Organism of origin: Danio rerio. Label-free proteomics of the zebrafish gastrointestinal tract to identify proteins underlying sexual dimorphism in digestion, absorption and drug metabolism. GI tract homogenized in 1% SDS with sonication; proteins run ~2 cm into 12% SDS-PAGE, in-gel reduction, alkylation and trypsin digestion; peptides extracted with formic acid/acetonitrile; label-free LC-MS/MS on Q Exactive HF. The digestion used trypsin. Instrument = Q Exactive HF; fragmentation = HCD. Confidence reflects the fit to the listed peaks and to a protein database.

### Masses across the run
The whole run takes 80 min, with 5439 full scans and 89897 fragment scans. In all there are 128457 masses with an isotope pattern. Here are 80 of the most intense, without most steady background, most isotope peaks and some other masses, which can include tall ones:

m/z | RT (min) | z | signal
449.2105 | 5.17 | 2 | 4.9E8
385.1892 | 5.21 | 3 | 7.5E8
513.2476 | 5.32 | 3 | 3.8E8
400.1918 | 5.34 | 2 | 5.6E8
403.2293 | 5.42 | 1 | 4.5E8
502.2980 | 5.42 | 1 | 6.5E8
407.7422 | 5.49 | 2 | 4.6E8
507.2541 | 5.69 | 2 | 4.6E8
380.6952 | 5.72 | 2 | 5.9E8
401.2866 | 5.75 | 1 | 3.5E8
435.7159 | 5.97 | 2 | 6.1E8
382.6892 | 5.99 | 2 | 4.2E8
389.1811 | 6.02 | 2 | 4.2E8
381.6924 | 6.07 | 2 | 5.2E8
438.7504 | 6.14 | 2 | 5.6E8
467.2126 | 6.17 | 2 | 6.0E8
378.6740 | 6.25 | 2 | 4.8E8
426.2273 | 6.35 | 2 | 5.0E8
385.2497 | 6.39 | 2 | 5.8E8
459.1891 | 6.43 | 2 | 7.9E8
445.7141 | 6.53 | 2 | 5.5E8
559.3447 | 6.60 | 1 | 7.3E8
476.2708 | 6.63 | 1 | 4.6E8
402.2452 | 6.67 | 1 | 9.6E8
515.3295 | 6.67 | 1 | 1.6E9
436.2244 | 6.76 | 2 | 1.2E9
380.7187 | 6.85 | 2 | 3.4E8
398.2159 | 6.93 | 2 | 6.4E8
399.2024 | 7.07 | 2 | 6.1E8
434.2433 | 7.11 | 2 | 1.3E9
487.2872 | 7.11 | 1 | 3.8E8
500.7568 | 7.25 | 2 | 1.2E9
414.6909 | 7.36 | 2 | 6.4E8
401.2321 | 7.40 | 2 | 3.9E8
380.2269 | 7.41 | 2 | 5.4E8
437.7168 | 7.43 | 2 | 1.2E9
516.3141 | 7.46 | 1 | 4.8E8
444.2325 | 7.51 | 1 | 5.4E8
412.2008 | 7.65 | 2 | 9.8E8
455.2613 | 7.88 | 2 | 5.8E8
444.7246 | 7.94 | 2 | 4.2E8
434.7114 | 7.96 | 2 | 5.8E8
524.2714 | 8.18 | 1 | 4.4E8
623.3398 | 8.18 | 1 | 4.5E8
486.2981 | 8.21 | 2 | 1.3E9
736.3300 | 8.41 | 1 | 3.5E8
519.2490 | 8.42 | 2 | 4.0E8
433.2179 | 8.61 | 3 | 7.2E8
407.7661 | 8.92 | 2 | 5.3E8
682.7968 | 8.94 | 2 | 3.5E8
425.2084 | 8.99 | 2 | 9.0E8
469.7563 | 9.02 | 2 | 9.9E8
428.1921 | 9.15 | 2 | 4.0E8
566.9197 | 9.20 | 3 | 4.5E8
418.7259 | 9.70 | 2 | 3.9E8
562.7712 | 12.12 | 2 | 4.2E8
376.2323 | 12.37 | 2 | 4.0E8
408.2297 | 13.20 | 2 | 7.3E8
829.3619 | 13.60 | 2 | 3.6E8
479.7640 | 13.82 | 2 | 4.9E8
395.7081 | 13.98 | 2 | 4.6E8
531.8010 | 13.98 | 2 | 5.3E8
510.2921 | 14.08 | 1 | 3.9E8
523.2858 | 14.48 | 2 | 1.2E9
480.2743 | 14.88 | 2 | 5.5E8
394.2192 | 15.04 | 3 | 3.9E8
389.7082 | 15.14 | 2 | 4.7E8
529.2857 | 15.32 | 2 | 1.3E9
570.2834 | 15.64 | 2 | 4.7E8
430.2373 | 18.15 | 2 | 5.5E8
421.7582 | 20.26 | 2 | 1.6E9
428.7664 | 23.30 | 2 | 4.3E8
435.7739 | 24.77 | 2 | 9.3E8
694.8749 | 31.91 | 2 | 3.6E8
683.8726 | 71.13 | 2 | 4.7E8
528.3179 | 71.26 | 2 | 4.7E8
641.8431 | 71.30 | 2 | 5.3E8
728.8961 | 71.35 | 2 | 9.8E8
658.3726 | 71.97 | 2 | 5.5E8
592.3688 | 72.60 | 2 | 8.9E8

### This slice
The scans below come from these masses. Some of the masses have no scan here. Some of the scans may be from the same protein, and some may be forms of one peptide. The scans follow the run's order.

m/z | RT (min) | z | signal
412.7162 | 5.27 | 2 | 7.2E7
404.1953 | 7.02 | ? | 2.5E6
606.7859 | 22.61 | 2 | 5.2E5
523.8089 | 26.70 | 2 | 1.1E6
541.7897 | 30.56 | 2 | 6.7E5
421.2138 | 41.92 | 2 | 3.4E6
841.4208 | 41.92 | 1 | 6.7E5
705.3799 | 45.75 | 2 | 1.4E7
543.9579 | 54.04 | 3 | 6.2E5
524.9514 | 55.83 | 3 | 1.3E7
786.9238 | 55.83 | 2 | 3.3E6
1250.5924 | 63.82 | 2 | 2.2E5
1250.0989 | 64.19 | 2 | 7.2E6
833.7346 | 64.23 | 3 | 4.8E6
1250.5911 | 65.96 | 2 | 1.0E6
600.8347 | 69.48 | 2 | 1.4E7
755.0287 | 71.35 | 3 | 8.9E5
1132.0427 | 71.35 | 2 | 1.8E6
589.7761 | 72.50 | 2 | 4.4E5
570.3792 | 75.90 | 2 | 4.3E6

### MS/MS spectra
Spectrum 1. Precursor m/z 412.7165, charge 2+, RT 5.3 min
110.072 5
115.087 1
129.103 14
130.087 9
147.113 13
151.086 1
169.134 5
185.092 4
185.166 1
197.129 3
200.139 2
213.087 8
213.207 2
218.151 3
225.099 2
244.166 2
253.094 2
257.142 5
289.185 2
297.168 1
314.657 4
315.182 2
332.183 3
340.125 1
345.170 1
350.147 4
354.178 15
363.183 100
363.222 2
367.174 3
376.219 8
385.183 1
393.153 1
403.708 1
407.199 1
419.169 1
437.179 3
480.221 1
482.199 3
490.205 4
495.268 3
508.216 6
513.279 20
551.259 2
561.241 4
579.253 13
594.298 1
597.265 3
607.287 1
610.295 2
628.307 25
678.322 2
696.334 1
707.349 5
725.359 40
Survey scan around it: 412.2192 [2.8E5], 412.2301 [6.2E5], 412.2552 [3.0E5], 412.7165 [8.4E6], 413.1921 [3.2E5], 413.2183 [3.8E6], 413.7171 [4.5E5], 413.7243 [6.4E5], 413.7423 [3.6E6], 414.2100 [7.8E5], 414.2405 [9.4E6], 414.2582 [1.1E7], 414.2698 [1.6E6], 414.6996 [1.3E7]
Best candidate: VPDHSAAK [99%]
Labelled peaks: 110.072 = H immonium | 129.103 = y1-H2O | 130.087 = y1-NH3 | 147.113 = y1 | 169.134 = a2 | 185.092 = int(PD-CO) | 197.129 = b2 | 200.139 = y2-H2O | 213.087 = int(PD) | 218.151 = y2 | 225.099 = int(HS) | 253.094 = int(DH) | 257.142 = y5++ | 289.185 = y3 | 314.657 = y6++ | 340.125 = int(DHS) | 350.147 = int(PDH) | 354.178 = y7-H2O++ | 363.183 = y7++ | 367.174 = int(HSAA) | 376.219 = y4 | 403.708 = p-H2O++ | 437.179 = int(PDHS) | 495.268 = y5-H2O | 508.216 = int(PDHSA) | 513.279 = y5 | 579.253 = int(PDHSAA) | 607.287 = b6 | 610.295 = y6-H2O | 628.307 = y6 | 678.322 = b7 | 707.349 = y7-H2O | 725.359 = y7

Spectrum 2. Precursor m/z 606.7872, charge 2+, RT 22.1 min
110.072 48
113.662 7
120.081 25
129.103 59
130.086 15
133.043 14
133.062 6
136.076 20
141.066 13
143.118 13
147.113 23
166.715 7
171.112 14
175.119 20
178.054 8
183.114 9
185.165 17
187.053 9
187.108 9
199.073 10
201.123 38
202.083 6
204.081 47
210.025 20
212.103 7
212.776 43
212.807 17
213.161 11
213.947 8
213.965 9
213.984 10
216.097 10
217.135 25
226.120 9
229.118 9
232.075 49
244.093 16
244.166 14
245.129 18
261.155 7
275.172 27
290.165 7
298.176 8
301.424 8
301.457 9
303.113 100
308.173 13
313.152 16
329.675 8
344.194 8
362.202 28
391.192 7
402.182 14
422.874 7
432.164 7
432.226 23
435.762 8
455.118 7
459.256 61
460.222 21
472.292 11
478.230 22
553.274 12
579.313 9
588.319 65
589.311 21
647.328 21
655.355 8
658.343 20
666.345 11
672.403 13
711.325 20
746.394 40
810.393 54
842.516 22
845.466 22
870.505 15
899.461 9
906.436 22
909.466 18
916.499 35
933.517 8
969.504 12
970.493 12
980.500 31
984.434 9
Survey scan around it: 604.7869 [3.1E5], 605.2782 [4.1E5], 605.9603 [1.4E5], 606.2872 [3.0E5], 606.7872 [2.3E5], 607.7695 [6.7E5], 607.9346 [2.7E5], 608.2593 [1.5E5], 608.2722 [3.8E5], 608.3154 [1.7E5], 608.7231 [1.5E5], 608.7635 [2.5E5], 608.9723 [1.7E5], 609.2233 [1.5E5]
Best candidate: C[+57.0215]AAVVQM[+15.9949]FNR at M+1 [99%]
Labelled peaks: 120.081 = F immonium | 133.043 = a1 | 175.119 = y1 | 204.081 = a2 | 232.075 = b2 | 303.113 = b3 | 402.182 = b4 | 647.328 = y5-CH4SO | 711.325 = y5 | 746.394 = y6-CH4SO | 810.393 = y6 | 845.466 = y7-CH4SO | 909.466 = y7 | 916.499 = y8-CH4SO | 980.500 = y8

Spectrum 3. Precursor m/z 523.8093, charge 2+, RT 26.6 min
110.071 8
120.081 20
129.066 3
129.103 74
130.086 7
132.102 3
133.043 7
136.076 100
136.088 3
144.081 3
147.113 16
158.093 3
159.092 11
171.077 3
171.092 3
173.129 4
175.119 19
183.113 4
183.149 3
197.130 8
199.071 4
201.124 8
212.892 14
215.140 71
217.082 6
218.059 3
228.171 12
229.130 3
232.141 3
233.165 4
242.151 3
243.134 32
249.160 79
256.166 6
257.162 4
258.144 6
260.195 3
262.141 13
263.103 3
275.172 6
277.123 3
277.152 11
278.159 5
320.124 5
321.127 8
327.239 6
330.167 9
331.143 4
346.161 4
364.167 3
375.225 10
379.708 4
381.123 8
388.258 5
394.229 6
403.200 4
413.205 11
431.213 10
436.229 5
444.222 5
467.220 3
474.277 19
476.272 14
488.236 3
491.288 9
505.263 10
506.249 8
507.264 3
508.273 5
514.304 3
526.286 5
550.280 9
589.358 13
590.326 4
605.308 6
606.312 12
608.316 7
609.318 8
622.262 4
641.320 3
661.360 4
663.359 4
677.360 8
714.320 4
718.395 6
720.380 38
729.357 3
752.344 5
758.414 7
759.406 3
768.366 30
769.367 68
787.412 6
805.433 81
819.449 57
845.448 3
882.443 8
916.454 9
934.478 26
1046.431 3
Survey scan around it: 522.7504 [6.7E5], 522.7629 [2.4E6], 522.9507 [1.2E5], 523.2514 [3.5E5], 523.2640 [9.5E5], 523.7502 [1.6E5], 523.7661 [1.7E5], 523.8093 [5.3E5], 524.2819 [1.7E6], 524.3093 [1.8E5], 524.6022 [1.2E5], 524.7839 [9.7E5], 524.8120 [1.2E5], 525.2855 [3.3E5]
Best candidate: VKVGINGFGR [99%]
Labelled peaks: 120.081 = F immonium | 158.093 = y1-NH3 | 175.119 = y1 | 228.171 = b2 | 232.141 = y2 | 327.239 = b3 | 436.229 = y4 | 474.277 = y9++ | 663.359 = y6 | 720.380 = y7 | 819.449 = y8
Looks chimeric with: LESELTIDK/2 at m/z 524.28, with 147.113 = y1 | 243.134 = b2 | 262.141 = y2 | 330.167 = b3 | 375.225 = y3 | 476.272 = y4 | 589.358 = y5 | 718.395 = y6 | 805.433 = y7 | 934.478 = y8

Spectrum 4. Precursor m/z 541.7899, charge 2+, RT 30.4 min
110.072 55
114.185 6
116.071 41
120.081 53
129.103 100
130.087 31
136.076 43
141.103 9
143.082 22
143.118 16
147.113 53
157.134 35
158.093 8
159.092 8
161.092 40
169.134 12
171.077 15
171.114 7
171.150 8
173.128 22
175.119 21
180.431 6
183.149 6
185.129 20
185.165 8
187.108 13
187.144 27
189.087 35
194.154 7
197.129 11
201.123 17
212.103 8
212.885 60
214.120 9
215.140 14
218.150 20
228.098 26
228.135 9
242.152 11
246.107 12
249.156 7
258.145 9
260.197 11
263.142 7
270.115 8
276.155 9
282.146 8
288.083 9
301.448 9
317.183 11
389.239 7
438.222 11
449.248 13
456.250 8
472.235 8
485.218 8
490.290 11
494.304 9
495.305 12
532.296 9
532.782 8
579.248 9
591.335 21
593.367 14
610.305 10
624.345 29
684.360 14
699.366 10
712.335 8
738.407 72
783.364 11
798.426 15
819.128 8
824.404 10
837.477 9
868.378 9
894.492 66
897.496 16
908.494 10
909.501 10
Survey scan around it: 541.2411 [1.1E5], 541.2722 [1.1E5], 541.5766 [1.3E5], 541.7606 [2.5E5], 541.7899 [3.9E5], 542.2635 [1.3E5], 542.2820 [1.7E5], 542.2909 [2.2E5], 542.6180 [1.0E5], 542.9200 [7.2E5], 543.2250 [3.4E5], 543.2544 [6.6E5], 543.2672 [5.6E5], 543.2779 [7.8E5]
Best candidate: STGVFTTIEK [99%]
Labelled peaks: 120.081 = F immonium | 129.103 = y1-H2O | 130.087 = y1-NH3 | 147.113 = y1 | 161.092 = a2 | 171.077 = b2-H2O | 189.087 = b2 | 228.098 = b3-H2O | 246.107 = b3 | 258.145 = y2-H2O | 276.155 = y2 | 389.239 = y3 | 490.290 = y4 | 532.782 = p-H2O++ | 591.335 = y5 | 738.407 = y6 | 837.477 = y7 | 894.492 = y8

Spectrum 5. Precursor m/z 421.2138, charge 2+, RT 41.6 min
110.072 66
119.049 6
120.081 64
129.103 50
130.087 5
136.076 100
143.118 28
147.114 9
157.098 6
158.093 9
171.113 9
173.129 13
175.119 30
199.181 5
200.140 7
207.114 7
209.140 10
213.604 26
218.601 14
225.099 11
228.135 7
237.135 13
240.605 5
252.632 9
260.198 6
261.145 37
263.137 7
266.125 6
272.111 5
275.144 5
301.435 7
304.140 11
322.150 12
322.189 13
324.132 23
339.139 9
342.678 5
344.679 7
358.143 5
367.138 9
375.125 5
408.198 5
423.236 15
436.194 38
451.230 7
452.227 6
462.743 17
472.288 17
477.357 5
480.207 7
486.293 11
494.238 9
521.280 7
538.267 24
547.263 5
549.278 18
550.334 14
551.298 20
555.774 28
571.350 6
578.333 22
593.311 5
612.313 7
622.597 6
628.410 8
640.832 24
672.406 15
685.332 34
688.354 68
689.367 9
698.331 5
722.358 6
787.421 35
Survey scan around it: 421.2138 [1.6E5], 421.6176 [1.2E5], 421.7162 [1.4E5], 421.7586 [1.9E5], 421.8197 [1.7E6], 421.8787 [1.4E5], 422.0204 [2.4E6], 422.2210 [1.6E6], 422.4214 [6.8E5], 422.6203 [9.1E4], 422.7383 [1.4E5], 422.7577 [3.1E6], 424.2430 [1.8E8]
Best candidate: GVFSEFR [98%]
Labelled peaks: 120.081 = F immonium | 129.103 = a2 | 157.098 = b2 | 158.093 = y1-NH3 | 175.119 = y1 | 322.189 = y2 | 451.230 = y3 | 538.267 = y4 | 685.332 = y5
Looks chimeric with: LPSHNIYGLGEHVHQTFR/5 at m/z 421.82, with 423.236 = y3 | 549.278 = b5 | 551.298 = y4 | 688.354 = y5 | 787.421 = y6

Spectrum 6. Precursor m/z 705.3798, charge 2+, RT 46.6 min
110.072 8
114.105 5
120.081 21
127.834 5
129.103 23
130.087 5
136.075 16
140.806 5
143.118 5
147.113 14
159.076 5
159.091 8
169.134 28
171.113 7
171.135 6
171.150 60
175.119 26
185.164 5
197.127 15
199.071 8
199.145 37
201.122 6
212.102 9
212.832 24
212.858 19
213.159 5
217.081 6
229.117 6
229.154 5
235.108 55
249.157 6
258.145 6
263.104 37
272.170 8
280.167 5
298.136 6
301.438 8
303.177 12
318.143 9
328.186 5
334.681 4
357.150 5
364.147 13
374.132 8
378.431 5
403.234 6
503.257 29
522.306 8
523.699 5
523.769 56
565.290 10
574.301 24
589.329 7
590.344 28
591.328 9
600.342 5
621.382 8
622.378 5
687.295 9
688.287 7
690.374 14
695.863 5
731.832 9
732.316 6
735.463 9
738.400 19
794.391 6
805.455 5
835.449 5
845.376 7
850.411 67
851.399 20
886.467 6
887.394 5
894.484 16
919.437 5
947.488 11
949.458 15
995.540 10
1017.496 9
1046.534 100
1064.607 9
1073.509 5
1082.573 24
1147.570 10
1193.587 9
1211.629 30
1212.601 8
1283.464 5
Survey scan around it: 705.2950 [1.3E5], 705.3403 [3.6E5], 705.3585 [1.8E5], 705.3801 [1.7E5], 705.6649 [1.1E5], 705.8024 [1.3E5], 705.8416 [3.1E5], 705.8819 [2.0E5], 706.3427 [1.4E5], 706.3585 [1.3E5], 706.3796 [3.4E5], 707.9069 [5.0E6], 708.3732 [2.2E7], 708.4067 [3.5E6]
Compared with scan 4, this peptide measures about 327.18 Da heavier. Recurring here: scan 4's y1, y5, y6 and y8.
Best candidate: VVESTGVFTTIEK [99%]
Labelled peaks: 120.081 = F immonium | 129.103 = y1-H2O | 130.087 = y1-NH3 | 147.113 = y1 | 171.150 = a2 | 199.145 = b2 | 258.145 = y2-H2O | 328.186 = b3 | 574.301 = y5-NH3 | 591.328 = y5 | 738.400 = y6 | 894.484 = y8 | 995.540 = y9 | 1082.573 = y10 | 1193.587 = y11-H2O | 1211.629 = y11

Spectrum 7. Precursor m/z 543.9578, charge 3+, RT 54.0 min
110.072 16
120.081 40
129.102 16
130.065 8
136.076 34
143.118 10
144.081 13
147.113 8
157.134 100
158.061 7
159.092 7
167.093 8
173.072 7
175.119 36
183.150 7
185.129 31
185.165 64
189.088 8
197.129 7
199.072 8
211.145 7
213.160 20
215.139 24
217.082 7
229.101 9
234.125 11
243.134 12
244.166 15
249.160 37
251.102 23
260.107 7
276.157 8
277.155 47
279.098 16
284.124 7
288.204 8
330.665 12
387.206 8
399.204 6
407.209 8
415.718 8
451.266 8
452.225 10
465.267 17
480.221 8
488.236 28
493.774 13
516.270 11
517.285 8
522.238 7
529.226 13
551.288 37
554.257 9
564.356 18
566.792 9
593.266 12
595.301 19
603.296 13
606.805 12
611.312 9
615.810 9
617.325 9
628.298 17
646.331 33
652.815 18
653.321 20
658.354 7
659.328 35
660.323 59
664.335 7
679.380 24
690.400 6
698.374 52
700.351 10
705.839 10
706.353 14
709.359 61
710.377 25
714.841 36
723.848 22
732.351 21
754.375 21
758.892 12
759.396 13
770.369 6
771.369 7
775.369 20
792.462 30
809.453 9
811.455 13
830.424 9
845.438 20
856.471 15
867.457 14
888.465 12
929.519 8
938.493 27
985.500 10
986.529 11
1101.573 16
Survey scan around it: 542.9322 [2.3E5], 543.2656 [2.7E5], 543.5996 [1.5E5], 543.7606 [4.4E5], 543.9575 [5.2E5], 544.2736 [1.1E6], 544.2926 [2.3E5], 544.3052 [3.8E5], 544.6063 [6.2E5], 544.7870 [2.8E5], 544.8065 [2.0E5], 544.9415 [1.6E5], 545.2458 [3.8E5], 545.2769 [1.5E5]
Best candidate: LVIDGH[+57.0215]AITVYSER [70%]
Labelled peaks: 110.072 = H immonium | 136.076 = Y immonium | 175.119 = y1 | 185.165 = a2 | 213.160 = b2 | 480.221 = int(IDGH[+57.0215]) | 554.257 = y4 | 566.792 = y9++ | 595.301 = y10++ | 652.815 = y11++ | 653.321 = y5 | 700.351 = y12-H2O++ | 709.359 = y12++ | 754.375 = y6 | 758.892 = y13++ | 759.396 = y13++ isotope | 867.457 = y7 | 938.493 = y8

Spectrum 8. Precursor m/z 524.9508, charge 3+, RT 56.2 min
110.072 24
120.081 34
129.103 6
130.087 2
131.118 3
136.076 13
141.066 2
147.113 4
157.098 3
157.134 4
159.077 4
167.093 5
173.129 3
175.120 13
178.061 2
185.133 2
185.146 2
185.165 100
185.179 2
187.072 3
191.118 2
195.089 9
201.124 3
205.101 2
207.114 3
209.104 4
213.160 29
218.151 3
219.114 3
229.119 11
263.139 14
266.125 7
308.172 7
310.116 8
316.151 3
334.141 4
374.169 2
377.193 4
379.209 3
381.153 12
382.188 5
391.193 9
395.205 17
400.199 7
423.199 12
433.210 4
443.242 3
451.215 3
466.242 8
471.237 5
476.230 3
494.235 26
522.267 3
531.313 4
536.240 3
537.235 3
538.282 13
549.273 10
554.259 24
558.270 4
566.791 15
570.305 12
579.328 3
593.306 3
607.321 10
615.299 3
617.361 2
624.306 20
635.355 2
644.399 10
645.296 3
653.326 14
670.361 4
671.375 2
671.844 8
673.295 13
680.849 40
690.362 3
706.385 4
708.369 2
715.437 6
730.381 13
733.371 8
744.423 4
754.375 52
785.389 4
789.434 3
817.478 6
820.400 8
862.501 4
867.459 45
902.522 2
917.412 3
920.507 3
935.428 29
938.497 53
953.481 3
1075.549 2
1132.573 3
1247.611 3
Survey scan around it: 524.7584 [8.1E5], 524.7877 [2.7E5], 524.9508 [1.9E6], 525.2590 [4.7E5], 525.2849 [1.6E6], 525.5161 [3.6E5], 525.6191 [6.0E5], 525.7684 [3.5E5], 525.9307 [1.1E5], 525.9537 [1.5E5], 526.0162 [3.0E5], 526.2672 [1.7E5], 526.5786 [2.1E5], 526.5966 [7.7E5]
Best candidate: LVIDGHAITVYSER [99%]
Labelled peaks: 110.072 = H immonium | 136.076 = Y immonium | 167.093 = int(GH-CO) | 173.129 = int(TV-CO) | 175.120 = y1 | 185.165 = a2 | 195.089 = int(GH) | 201.124 = int(TV) | 209.104 = int(HA) | 213.160 = b2 | 229.119 = int(ID) | 263.139 = int(VY) | 266.125 = int(GHA) | 310.116 = int(DGH) | 374.169 = y3-NH3 | 379.209 = int(GHAI) | 381.153 = int(DGHA) | 391.193 = y3 | 423.199 = int(IDGH) | 537.235 = y4-NH3 | 538.282 = y9++ | 554.259 = y4 | 566.791 = y10++ | 615.299 = y11-H2O++ | 624.306 = y11++ | 635.355 = b6 | 653.326 = y5 | 671.844 = y12-H2O++ | 680.849 = y12++ | 706.385 = b7 | 730.381 = y13++ | 754.375 = y6 | 867.459 = y7 | 938.497 = y8 | 1075.549 = y9 | 1132.573 = y10 | 1247.611 = y11

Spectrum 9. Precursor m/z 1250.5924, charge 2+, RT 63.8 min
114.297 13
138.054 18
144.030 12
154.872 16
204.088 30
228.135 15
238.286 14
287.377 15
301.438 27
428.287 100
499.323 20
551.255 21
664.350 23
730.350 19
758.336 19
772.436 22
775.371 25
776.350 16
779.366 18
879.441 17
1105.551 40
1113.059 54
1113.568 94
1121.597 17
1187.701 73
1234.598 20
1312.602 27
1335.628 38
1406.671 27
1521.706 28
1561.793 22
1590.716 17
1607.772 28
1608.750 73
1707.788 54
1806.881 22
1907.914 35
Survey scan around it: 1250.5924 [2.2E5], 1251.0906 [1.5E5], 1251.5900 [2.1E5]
Best candidate: YDNSLTVVSN[+0.9840]ASC[+57.0215]TTNC[+57.0215]LAPLAK [90%]
Labelled peaks: 428.287 = y4 | 499.323 = y5 | 772.436 = y7 | 775.371 = b7-H2O | 776.350 = b7-NH3 | 1335.628 = y12 | 1406.671 = y13 | 1521.706 = y14 | 1590.716 = y15-H2O | 1608.750 = y15 | 1707.788 = y16 | 1806.881 = y17 | 1907.914 = y18

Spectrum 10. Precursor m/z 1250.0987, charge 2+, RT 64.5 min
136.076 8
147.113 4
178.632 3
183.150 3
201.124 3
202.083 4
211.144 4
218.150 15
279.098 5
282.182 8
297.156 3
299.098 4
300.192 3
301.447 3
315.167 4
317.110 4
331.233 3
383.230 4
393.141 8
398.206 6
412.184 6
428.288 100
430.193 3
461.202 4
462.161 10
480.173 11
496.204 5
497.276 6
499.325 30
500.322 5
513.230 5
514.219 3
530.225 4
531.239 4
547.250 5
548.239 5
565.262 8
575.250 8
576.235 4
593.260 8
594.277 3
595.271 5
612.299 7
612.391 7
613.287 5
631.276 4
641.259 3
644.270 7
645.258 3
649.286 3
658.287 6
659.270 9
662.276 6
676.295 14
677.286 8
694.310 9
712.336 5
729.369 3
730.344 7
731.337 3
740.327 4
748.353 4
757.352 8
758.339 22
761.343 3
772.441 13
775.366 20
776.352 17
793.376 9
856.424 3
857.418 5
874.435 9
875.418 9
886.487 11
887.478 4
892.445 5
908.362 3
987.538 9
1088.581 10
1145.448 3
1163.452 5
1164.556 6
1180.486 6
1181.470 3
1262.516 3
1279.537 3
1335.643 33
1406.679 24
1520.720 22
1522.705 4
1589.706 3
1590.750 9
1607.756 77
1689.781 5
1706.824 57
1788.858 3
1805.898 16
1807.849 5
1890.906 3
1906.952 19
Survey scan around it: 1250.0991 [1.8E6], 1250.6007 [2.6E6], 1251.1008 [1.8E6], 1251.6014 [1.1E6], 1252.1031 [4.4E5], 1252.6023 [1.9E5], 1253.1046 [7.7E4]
Relative to scan 9, the neutral mass is about 0.99 Da lighter. Shared peaks include scan 9's y4, y5, y7, y12 and y13. Shifted by that mass: scan 9's y14 to 1520.720, y15 to 1607.756, y16 to 1706.824, y17 to 1805.898, y18 to 1906.952.
Best candidate: YDNSLTVVSNASC[+57.0215]TTNC[+57.0215]LAPLAK [99%]
Labelled peaks: 136.076 = Y immonium | 147.113 = y1 | 183.150 = int(PL-CO) | 201.124 = y2-NH3 | 202.083 = int(NS) | 211.144 = int(PL) | 218.150 = y2 | 279.098 = b2 | 282.182 = int(LAP) | 297.156 = int(NSL-H2O) | 299.098 = int(DNS-H2O) | 300.192 = int(TVV) | 315.167 = int(NSL) | 317.110 = int(DNS) | 331.233 = y3 | 393.141 = b3 | 428.288 = y4 | 430.193 = int(DNSL) | 462.161 = b4-H2O | 480.173 = b4 | 499.325 = y5 | 565.262 = a5 | 575.250 = b5-H2O | 576.235 = b5-NH3 | 593.260 = b5 | 676.295 = b6-H2O | 677.286 = b6-NH3 | 694.310 = b6 | 772.441 = y7 | 775.366 = b7-H2O | 776.352 = b7-NH3 | 793.376 = b7 | 874.435 = b8-H2O | 875.418 = b8-NH3 | 886.487 = y8 | 892.445 = b8 | 987.538 = y9 | 1088.581 = y10 | 1164.556 = b11 | 1335.643 = y12 | 1406.679 = y13 | 1520.720 = y14 | 1607.756 = y15 | 1689.781 = y16-NH3 | 1706.824 = y16 | 1788.858 = y17-NH3 | 1805.898 = y17 | 1906.952 = y18

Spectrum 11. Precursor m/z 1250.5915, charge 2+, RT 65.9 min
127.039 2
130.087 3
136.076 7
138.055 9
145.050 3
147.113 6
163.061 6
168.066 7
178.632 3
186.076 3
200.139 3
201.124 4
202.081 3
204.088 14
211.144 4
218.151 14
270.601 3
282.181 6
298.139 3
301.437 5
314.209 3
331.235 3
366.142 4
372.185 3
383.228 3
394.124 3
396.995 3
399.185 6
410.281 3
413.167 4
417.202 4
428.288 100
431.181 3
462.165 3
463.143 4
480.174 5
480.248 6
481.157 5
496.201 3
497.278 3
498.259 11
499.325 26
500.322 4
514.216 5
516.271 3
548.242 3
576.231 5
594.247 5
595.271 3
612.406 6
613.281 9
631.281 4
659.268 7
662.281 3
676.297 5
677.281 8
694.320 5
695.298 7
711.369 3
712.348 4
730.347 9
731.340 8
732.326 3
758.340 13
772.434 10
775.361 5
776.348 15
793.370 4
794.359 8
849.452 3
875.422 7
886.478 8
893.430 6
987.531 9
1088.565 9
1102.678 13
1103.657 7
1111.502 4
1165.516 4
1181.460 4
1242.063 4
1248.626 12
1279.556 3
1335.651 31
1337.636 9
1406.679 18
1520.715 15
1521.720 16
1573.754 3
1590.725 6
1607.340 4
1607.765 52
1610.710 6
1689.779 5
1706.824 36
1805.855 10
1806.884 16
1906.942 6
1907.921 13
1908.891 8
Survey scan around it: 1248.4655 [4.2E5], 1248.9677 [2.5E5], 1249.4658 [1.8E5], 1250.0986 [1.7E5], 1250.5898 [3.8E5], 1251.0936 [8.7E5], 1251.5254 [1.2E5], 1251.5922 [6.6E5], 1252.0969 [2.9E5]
The same precursor as scan 9, but 2 min later. A modification may sit on another residue here, which would move the fragments between the two sites. The peaks in common include that scan's y4, y5, y7, y12 and y13.
Best candidate: YDN[+0.9840]SLTVVSNASC[+57.0215]TTNC[+57.0215]LAPLAK [95%]
Labelled peaks: 130.087 = y1-NH3 | 136.076 = Y immonium | 147.113 = y1 | 200.139 = y2-H2O | 201.124 = y2-NH3 | 202.081 = int(SN) | 211.144 = int(PL) | 218.151 = y2 | 282.181 = int(LAP) | 314.209 = y3-NH3 | 331.235 = y3 | 394.124 = b3 | 417.202 = int(N[+0.9840]SLT) | 428.288 = y4 | 431.181 = int(DN[+0.9840]SL) | 463.143 = b4-H2O | 481.157 = b4 | 499.325 = y5 | 576.231 = b5-H2O | 594.247 = b5 | 612.406 = y6 | 677.281 = b6-H2O | 695.298 = b6 | 772.434 = y7 | 776.348 = b7-H2O | 794.359 = b7 | 875.422 = b8-H2O | 886.478 = y8 | 893.430 = b8 | 987.531 = y9 | 1088.565 = y10 | 1165.516 = b11 | 1242.063 = p-NH3++ | 1248.626 = y11 | 1335.651 = y12 | 1406.679 = y13 | 1520.715 = y14 | 1521.720 = y14 isotope | 1590.725 = y15-NH3 | 1607.765 = y15 | 1689.779 = y16-NH3 | 1706.824 = y16 | 1805.855 = y17 | 1906.942 = y18

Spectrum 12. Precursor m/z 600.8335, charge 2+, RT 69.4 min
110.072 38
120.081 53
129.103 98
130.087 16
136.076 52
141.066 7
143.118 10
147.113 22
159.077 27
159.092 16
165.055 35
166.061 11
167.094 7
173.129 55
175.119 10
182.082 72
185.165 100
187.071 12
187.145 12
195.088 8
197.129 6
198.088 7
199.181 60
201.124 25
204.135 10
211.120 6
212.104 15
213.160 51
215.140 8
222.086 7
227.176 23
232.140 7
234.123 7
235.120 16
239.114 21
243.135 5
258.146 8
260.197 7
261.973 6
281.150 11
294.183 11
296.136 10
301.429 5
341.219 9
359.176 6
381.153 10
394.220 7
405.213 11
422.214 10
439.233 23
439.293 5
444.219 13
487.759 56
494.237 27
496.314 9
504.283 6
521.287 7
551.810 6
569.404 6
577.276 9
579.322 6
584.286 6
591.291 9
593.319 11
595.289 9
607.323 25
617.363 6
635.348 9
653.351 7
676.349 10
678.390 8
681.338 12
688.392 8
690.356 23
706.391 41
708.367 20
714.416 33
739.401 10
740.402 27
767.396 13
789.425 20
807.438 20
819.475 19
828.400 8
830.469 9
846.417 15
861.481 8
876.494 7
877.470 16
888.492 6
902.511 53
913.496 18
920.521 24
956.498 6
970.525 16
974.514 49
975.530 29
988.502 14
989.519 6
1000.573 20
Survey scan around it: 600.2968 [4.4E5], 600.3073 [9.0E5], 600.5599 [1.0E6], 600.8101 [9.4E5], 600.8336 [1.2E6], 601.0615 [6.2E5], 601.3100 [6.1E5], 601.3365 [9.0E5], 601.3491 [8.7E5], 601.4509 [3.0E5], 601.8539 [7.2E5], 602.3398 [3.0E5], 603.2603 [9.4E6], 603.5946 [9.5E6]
Relative to scan 8, the neutral mass is about 372.18 Da lighter. The peaks in common include that scan's b2, b6 and b7. Shifted by that mass: scan 8's y4 to 182.082 (y1 here), y5 to 281.150 (y2 here).
Best candidate: LVIDGHAITVY [99%]
Labelled peaks: 110.072 = H immonium | 136.076 = Y immonium | 182.082 = y1 | 185.165 = a2 | 213.160 = b2 | 281.150 = y2 | 381.153 = int(DGHA) | 635.348 = b6 | 678.390 = a7 | 706.391 = b7 | 819.475 = b8 | 902.511 = b9-H2O | 920.521 = b9

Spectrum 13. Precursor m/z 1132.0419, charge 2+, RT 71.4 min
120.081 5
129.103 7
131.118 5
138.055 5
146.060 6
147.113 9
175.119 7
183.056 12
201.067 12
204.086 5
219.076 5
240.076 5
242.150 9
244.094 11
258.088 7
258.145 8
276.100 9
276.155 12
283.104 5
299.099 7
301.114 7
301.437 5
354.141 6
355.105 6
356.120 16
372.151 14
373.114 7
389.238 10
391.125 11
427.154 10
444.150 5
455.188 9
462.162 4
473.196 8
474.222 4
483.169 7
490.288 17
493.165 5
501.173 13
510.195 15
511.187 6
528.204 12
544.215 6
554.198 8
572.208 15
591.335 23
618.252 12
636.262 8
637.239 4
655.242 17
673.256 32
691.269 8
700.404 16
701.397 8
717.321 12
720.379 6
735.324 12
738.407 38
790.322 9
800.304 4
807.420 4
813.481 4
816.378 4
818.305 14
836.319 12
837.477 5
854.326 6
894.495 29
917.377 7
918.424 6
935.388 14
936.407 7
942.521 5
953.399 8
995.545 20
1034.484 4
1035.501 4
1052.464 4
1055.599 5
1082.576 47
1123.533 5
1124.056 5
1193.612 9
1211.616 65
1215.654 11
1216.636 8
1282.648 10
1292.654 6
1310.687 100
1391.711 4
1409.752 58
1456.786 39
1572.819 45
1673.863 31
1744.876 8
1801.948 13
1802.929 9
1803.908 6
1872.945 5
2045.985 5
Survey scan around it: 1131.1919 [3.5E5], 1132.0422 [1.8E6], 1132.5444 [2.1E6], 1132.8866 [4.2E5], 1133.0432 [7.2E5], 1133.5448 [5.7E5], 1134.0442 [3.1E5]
Compared with scan 6, this peptide measures about 853.32 Da heavier. Recurring here: that scan's y1, y5, y6, y8, y9, y10 and y11. Moved by the same mass: that scan's b2 to 1052.464 (b10 here).
Best candidate: W[+31.9898]GDAGATYVVESTGVFTTIEK [90%]
Labelled peaks: 120.081 = F immonium | 129.103 = y1-H2O | 147.113 = y1 | 244.094 = int(GDA) | 258.088 = b2-H2O | 258.145 = y2-H2O | 276.100 = b2 | 276.155 = y2 | 301.114 = int(GDAG) | 373.114 = b3-H2O | 389.238 = y3 | 391.125 = b3 | 444.150 = b4-H2O | 462.162 = b4 | 490.288 = y4 | 501.173 = b5-H2O | 572.208 = b6-H2O | 591.335 = y5 | 673.256 = b7-H2O | 691.269 = b7 | 738.407 = y6 | 836.319 = b8-H2O | 837.477 = y7 | 854.326 = b8 | 894.495 = y8 | 935.388 = b9-H2O | 953.399 = b9 | 995.545 = y9 | 1052.464 = b10 | 1082.576 = y10 | 1123.533 = p-NH3++ | 1193.612 = y11-H2O | 1211.616 = y11 | 1310.687 = y12 | 1409.752 = y13 | 1572.819 = y14 | 1673.863 = y15 | 1872.945 = y18

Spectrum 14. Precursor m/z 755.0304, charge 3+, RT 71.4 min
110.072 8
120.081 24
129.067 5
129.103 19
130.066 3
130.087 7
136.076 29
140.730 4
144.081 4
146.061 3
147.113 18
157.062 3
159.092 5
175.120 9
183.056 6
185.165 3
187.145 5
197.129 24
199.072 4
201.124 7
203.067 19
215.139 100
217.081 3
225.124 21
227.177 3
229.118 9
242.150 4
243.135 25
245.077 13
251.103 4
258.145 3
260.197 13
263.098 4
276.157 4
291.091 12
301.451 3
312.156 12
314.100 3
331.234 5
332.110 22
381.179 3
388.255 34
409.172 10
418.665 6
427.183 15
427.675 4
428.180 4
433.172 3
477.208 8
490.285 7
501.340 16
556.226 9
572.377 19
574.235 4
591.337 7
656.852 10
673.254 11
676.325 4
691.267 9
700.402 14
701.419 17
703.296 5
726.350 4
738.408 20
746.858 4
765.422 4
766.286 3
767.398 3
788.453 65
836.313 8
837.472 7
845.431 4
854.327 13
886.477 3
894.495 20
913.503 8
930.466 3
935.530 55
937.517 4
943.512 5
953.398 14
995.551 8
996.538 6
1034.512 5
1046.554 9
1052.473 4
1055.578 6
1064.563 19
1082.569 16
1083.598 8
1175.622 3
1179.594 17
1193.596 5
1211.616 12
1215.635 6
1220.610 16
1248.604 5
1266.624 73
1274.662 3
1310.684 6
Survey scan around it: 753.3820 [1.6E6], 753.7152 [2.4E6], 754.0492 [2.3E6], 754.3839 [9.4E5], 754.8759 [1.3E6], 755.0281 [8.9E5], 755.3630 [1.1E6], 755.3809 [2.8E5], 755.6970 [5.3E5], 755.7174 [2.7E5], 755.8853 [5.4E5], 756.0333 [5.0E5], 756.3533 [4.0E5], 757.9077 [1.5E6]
Same neutral mass as scan 13, in a different charge state and at about the same time. The peaks in common include scan 13's y5, y6, y7, y8, y9, y10, y11 and y12.
Best candidate: W[+31.9898]GDAGATYVVESTGVFTTIEK [80%]
Labelled peaks: 120.081 = F immonium | 129.103 = y1-H2O | 130.066 = y2-NH3++ | 130.087 = y1-NH3 | 136.076 = Y immonium | 147.113 = y1 | 159.092 = W immonium | 258.145 = y2-H2O | 276.157 = y2 | 490.285 = y4 | 591.337 = y5 | 673.254 = b7-H2O | 691.267 = b7 | 738.408 = y6 | 836.313 = b8-H2O | 837.472 = y7 | 854.327 = b8 | 894.495 = y8 | 953.398 = b9 | 995.551 = y9 | 1052.473 = b10 | 1064.563 = y10-H2O | 1082.569 = y10 | 1193.596 = y11-H2O | 1211.616 = y11 | 1310.684 = y12

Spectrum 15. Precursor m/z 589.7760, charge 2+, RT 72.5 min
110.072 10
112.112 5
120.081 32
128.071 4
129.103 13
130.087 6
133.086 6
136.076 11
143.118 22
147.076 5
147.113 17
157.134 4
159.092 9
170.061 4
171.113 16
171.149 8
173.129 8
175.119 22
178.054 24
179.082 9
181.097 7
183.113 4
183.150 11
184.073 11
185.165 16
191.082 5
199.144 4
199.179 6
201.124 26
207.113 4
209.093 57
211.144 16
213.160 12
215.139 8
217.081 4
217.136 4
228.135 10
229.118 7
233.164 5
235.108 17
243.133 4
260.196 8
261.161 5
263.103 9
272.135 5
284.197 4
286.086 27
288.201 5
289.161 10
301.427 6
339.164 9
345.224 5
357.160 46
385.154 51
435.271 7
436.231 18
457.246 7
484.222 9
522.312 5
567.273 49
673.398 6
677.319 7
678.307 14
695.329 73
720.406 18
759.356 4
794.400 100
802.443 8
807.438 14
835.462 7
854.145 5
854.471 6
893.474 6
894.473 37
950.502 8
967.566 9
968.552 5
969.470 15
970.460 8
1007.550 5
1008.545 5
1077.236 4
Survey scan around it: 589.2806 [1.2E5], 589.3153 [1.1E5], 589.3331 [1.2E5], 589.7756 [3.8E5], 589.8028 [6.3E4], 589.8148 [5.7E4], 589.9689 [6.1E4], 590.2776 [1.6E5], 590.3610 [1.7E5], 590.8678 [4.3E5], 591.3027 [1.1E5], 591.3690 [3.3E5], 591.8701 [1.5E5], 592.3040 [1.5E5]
Best candidate: C[+39.9949]AAVVQMFNR [70%]
Labelled peaks: 120.081 = F immonium | 175.119 = y1 | 272.135 = y2-NH3 | 286.086 = b3 | 289.161 = y2 | 357.160 = a4 | 385.154 = b4 | 436.231 = y3 | 484.222 = b5 | 567.273 = y4 | 678.307 = y5-NH3 | 695.329 = y5 | 794.400 = y6 | 893.474 = y7

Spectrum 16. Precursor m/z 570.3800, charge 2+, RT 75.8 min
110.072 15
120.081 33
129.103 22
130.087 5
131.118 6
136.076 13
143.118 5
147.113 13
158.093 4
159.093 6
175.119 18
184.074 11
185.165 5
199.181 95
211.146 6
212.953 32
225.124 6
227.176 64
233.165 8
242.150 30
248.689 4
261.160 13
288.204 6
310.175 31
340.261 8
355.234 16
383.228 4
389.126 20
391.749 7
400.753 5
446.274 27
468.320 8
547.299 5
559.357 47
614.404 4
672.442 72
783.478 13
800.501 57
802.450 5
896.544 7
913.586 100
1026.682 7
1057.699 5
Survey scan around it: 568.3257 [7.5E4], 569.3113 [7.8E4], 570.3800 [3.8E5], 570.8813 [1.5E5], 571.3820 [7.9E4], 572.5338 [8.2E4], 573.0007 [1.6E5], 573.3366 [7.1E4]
Best candidate: LILQLLSALR [99%]
Labelled peaks: 158.093 = y1-NH3 | 175.119 = y1 | 199.181 = a2 | 227.176 = b2 | 242.150 = int(LQ) | 288.204 = y2 | 340.261 = b3 | 355.234 = int(ILQ) | 391.749 = y7-H2O++ | 400.753 = y7++ | 446.274 = y4 | 468.320 = b4 | 559.357 = y5 | 672.442 = y6 | 783.478 = y7-NH3 | 800.501 = y7 | 913.586 = y8

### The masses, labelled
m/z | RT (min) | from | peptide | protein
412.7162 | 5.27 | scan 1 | VPDHSAAK | ogal
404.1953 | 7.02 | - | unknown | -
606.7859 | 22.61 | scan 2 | C[+57.0215]AAVVQM[+15.9949]FNR at M+1 | ogal
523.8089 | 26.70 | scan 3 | VKVGINGFGR | gapdh
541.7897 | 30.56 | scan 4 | STGVFTTIEK | gapdh
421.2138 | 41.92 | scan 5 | GVFSEFR | ogal
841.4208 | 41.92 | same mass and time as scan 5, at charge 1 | GVFSEFR | ogal
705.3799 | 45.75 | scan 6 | VVESTGVFTTIEK | gapdh
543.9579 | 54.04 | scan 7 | LVIDGH[+57.0215]AITVYSER (uncertain) | gapdh, if the peptide is right
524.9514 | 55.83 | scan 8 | LVIDGHAITVYSER | gapdh
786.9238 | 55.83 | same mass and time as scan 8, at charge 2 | LVIDGHAITVYSER | gapdh
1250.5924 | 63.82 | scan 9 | YDNSLTVVSN[+0.9840]ASC[+57.0215]TTNC[+57.0215]LAPLAK | gapdh
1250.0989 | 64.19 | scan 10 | YDNSLTVVSNASC[+57.0215]TTNC[+57.0215]LAPLAK | gapdh
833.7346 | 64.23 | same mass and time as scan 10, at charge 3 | YDNSLTVVSNASC[+57.0215]TTNC[+57.0215]LAPLAK | gapdh
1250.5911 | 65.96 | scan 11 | YDN[+0.9840]SLTVVSNASC[+57.0215]TTNC[+57.0215]LAPLAK | gapdh
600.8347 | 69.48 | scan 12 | LVIDGHAITVY | gapdh
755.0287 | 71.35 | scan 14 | W[+31.9898]GDAGATYVVESTGVFTTIEK (uncertain) | gapdh, if the peptide is right
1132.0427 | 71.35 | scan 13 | W[+31.9898]GDAGATYVVESTGVFTTIEK | gapdh
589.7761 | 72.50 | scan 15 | C[+39.9949]AAVVQMFNR (uncertain) | ogal, if the peptide is right
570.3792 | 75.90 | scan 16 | LILQLLSALR | ogal

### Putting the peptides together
- Scans 1, 2, 5 and 16: 4 peptides of Protein O-GlcNAcase (ogal, A0AC58GU75). These scans cover residues 415-424, 603-610, 612-621 and 627-633 of its 668 residues. Scan 15 may belong here too.
- Scans 3, 4, 6, 8, 9, 10, 11, 12 and 13: 7 peptides of Glyceraldehyde-3-phosphate dehydrogenase (gapdh, Q5XJ10). These scans cover residues 2-11, 65-78, 85-105 and 138-160 of its 333 residues. Scans 7 and 14 may belong here too.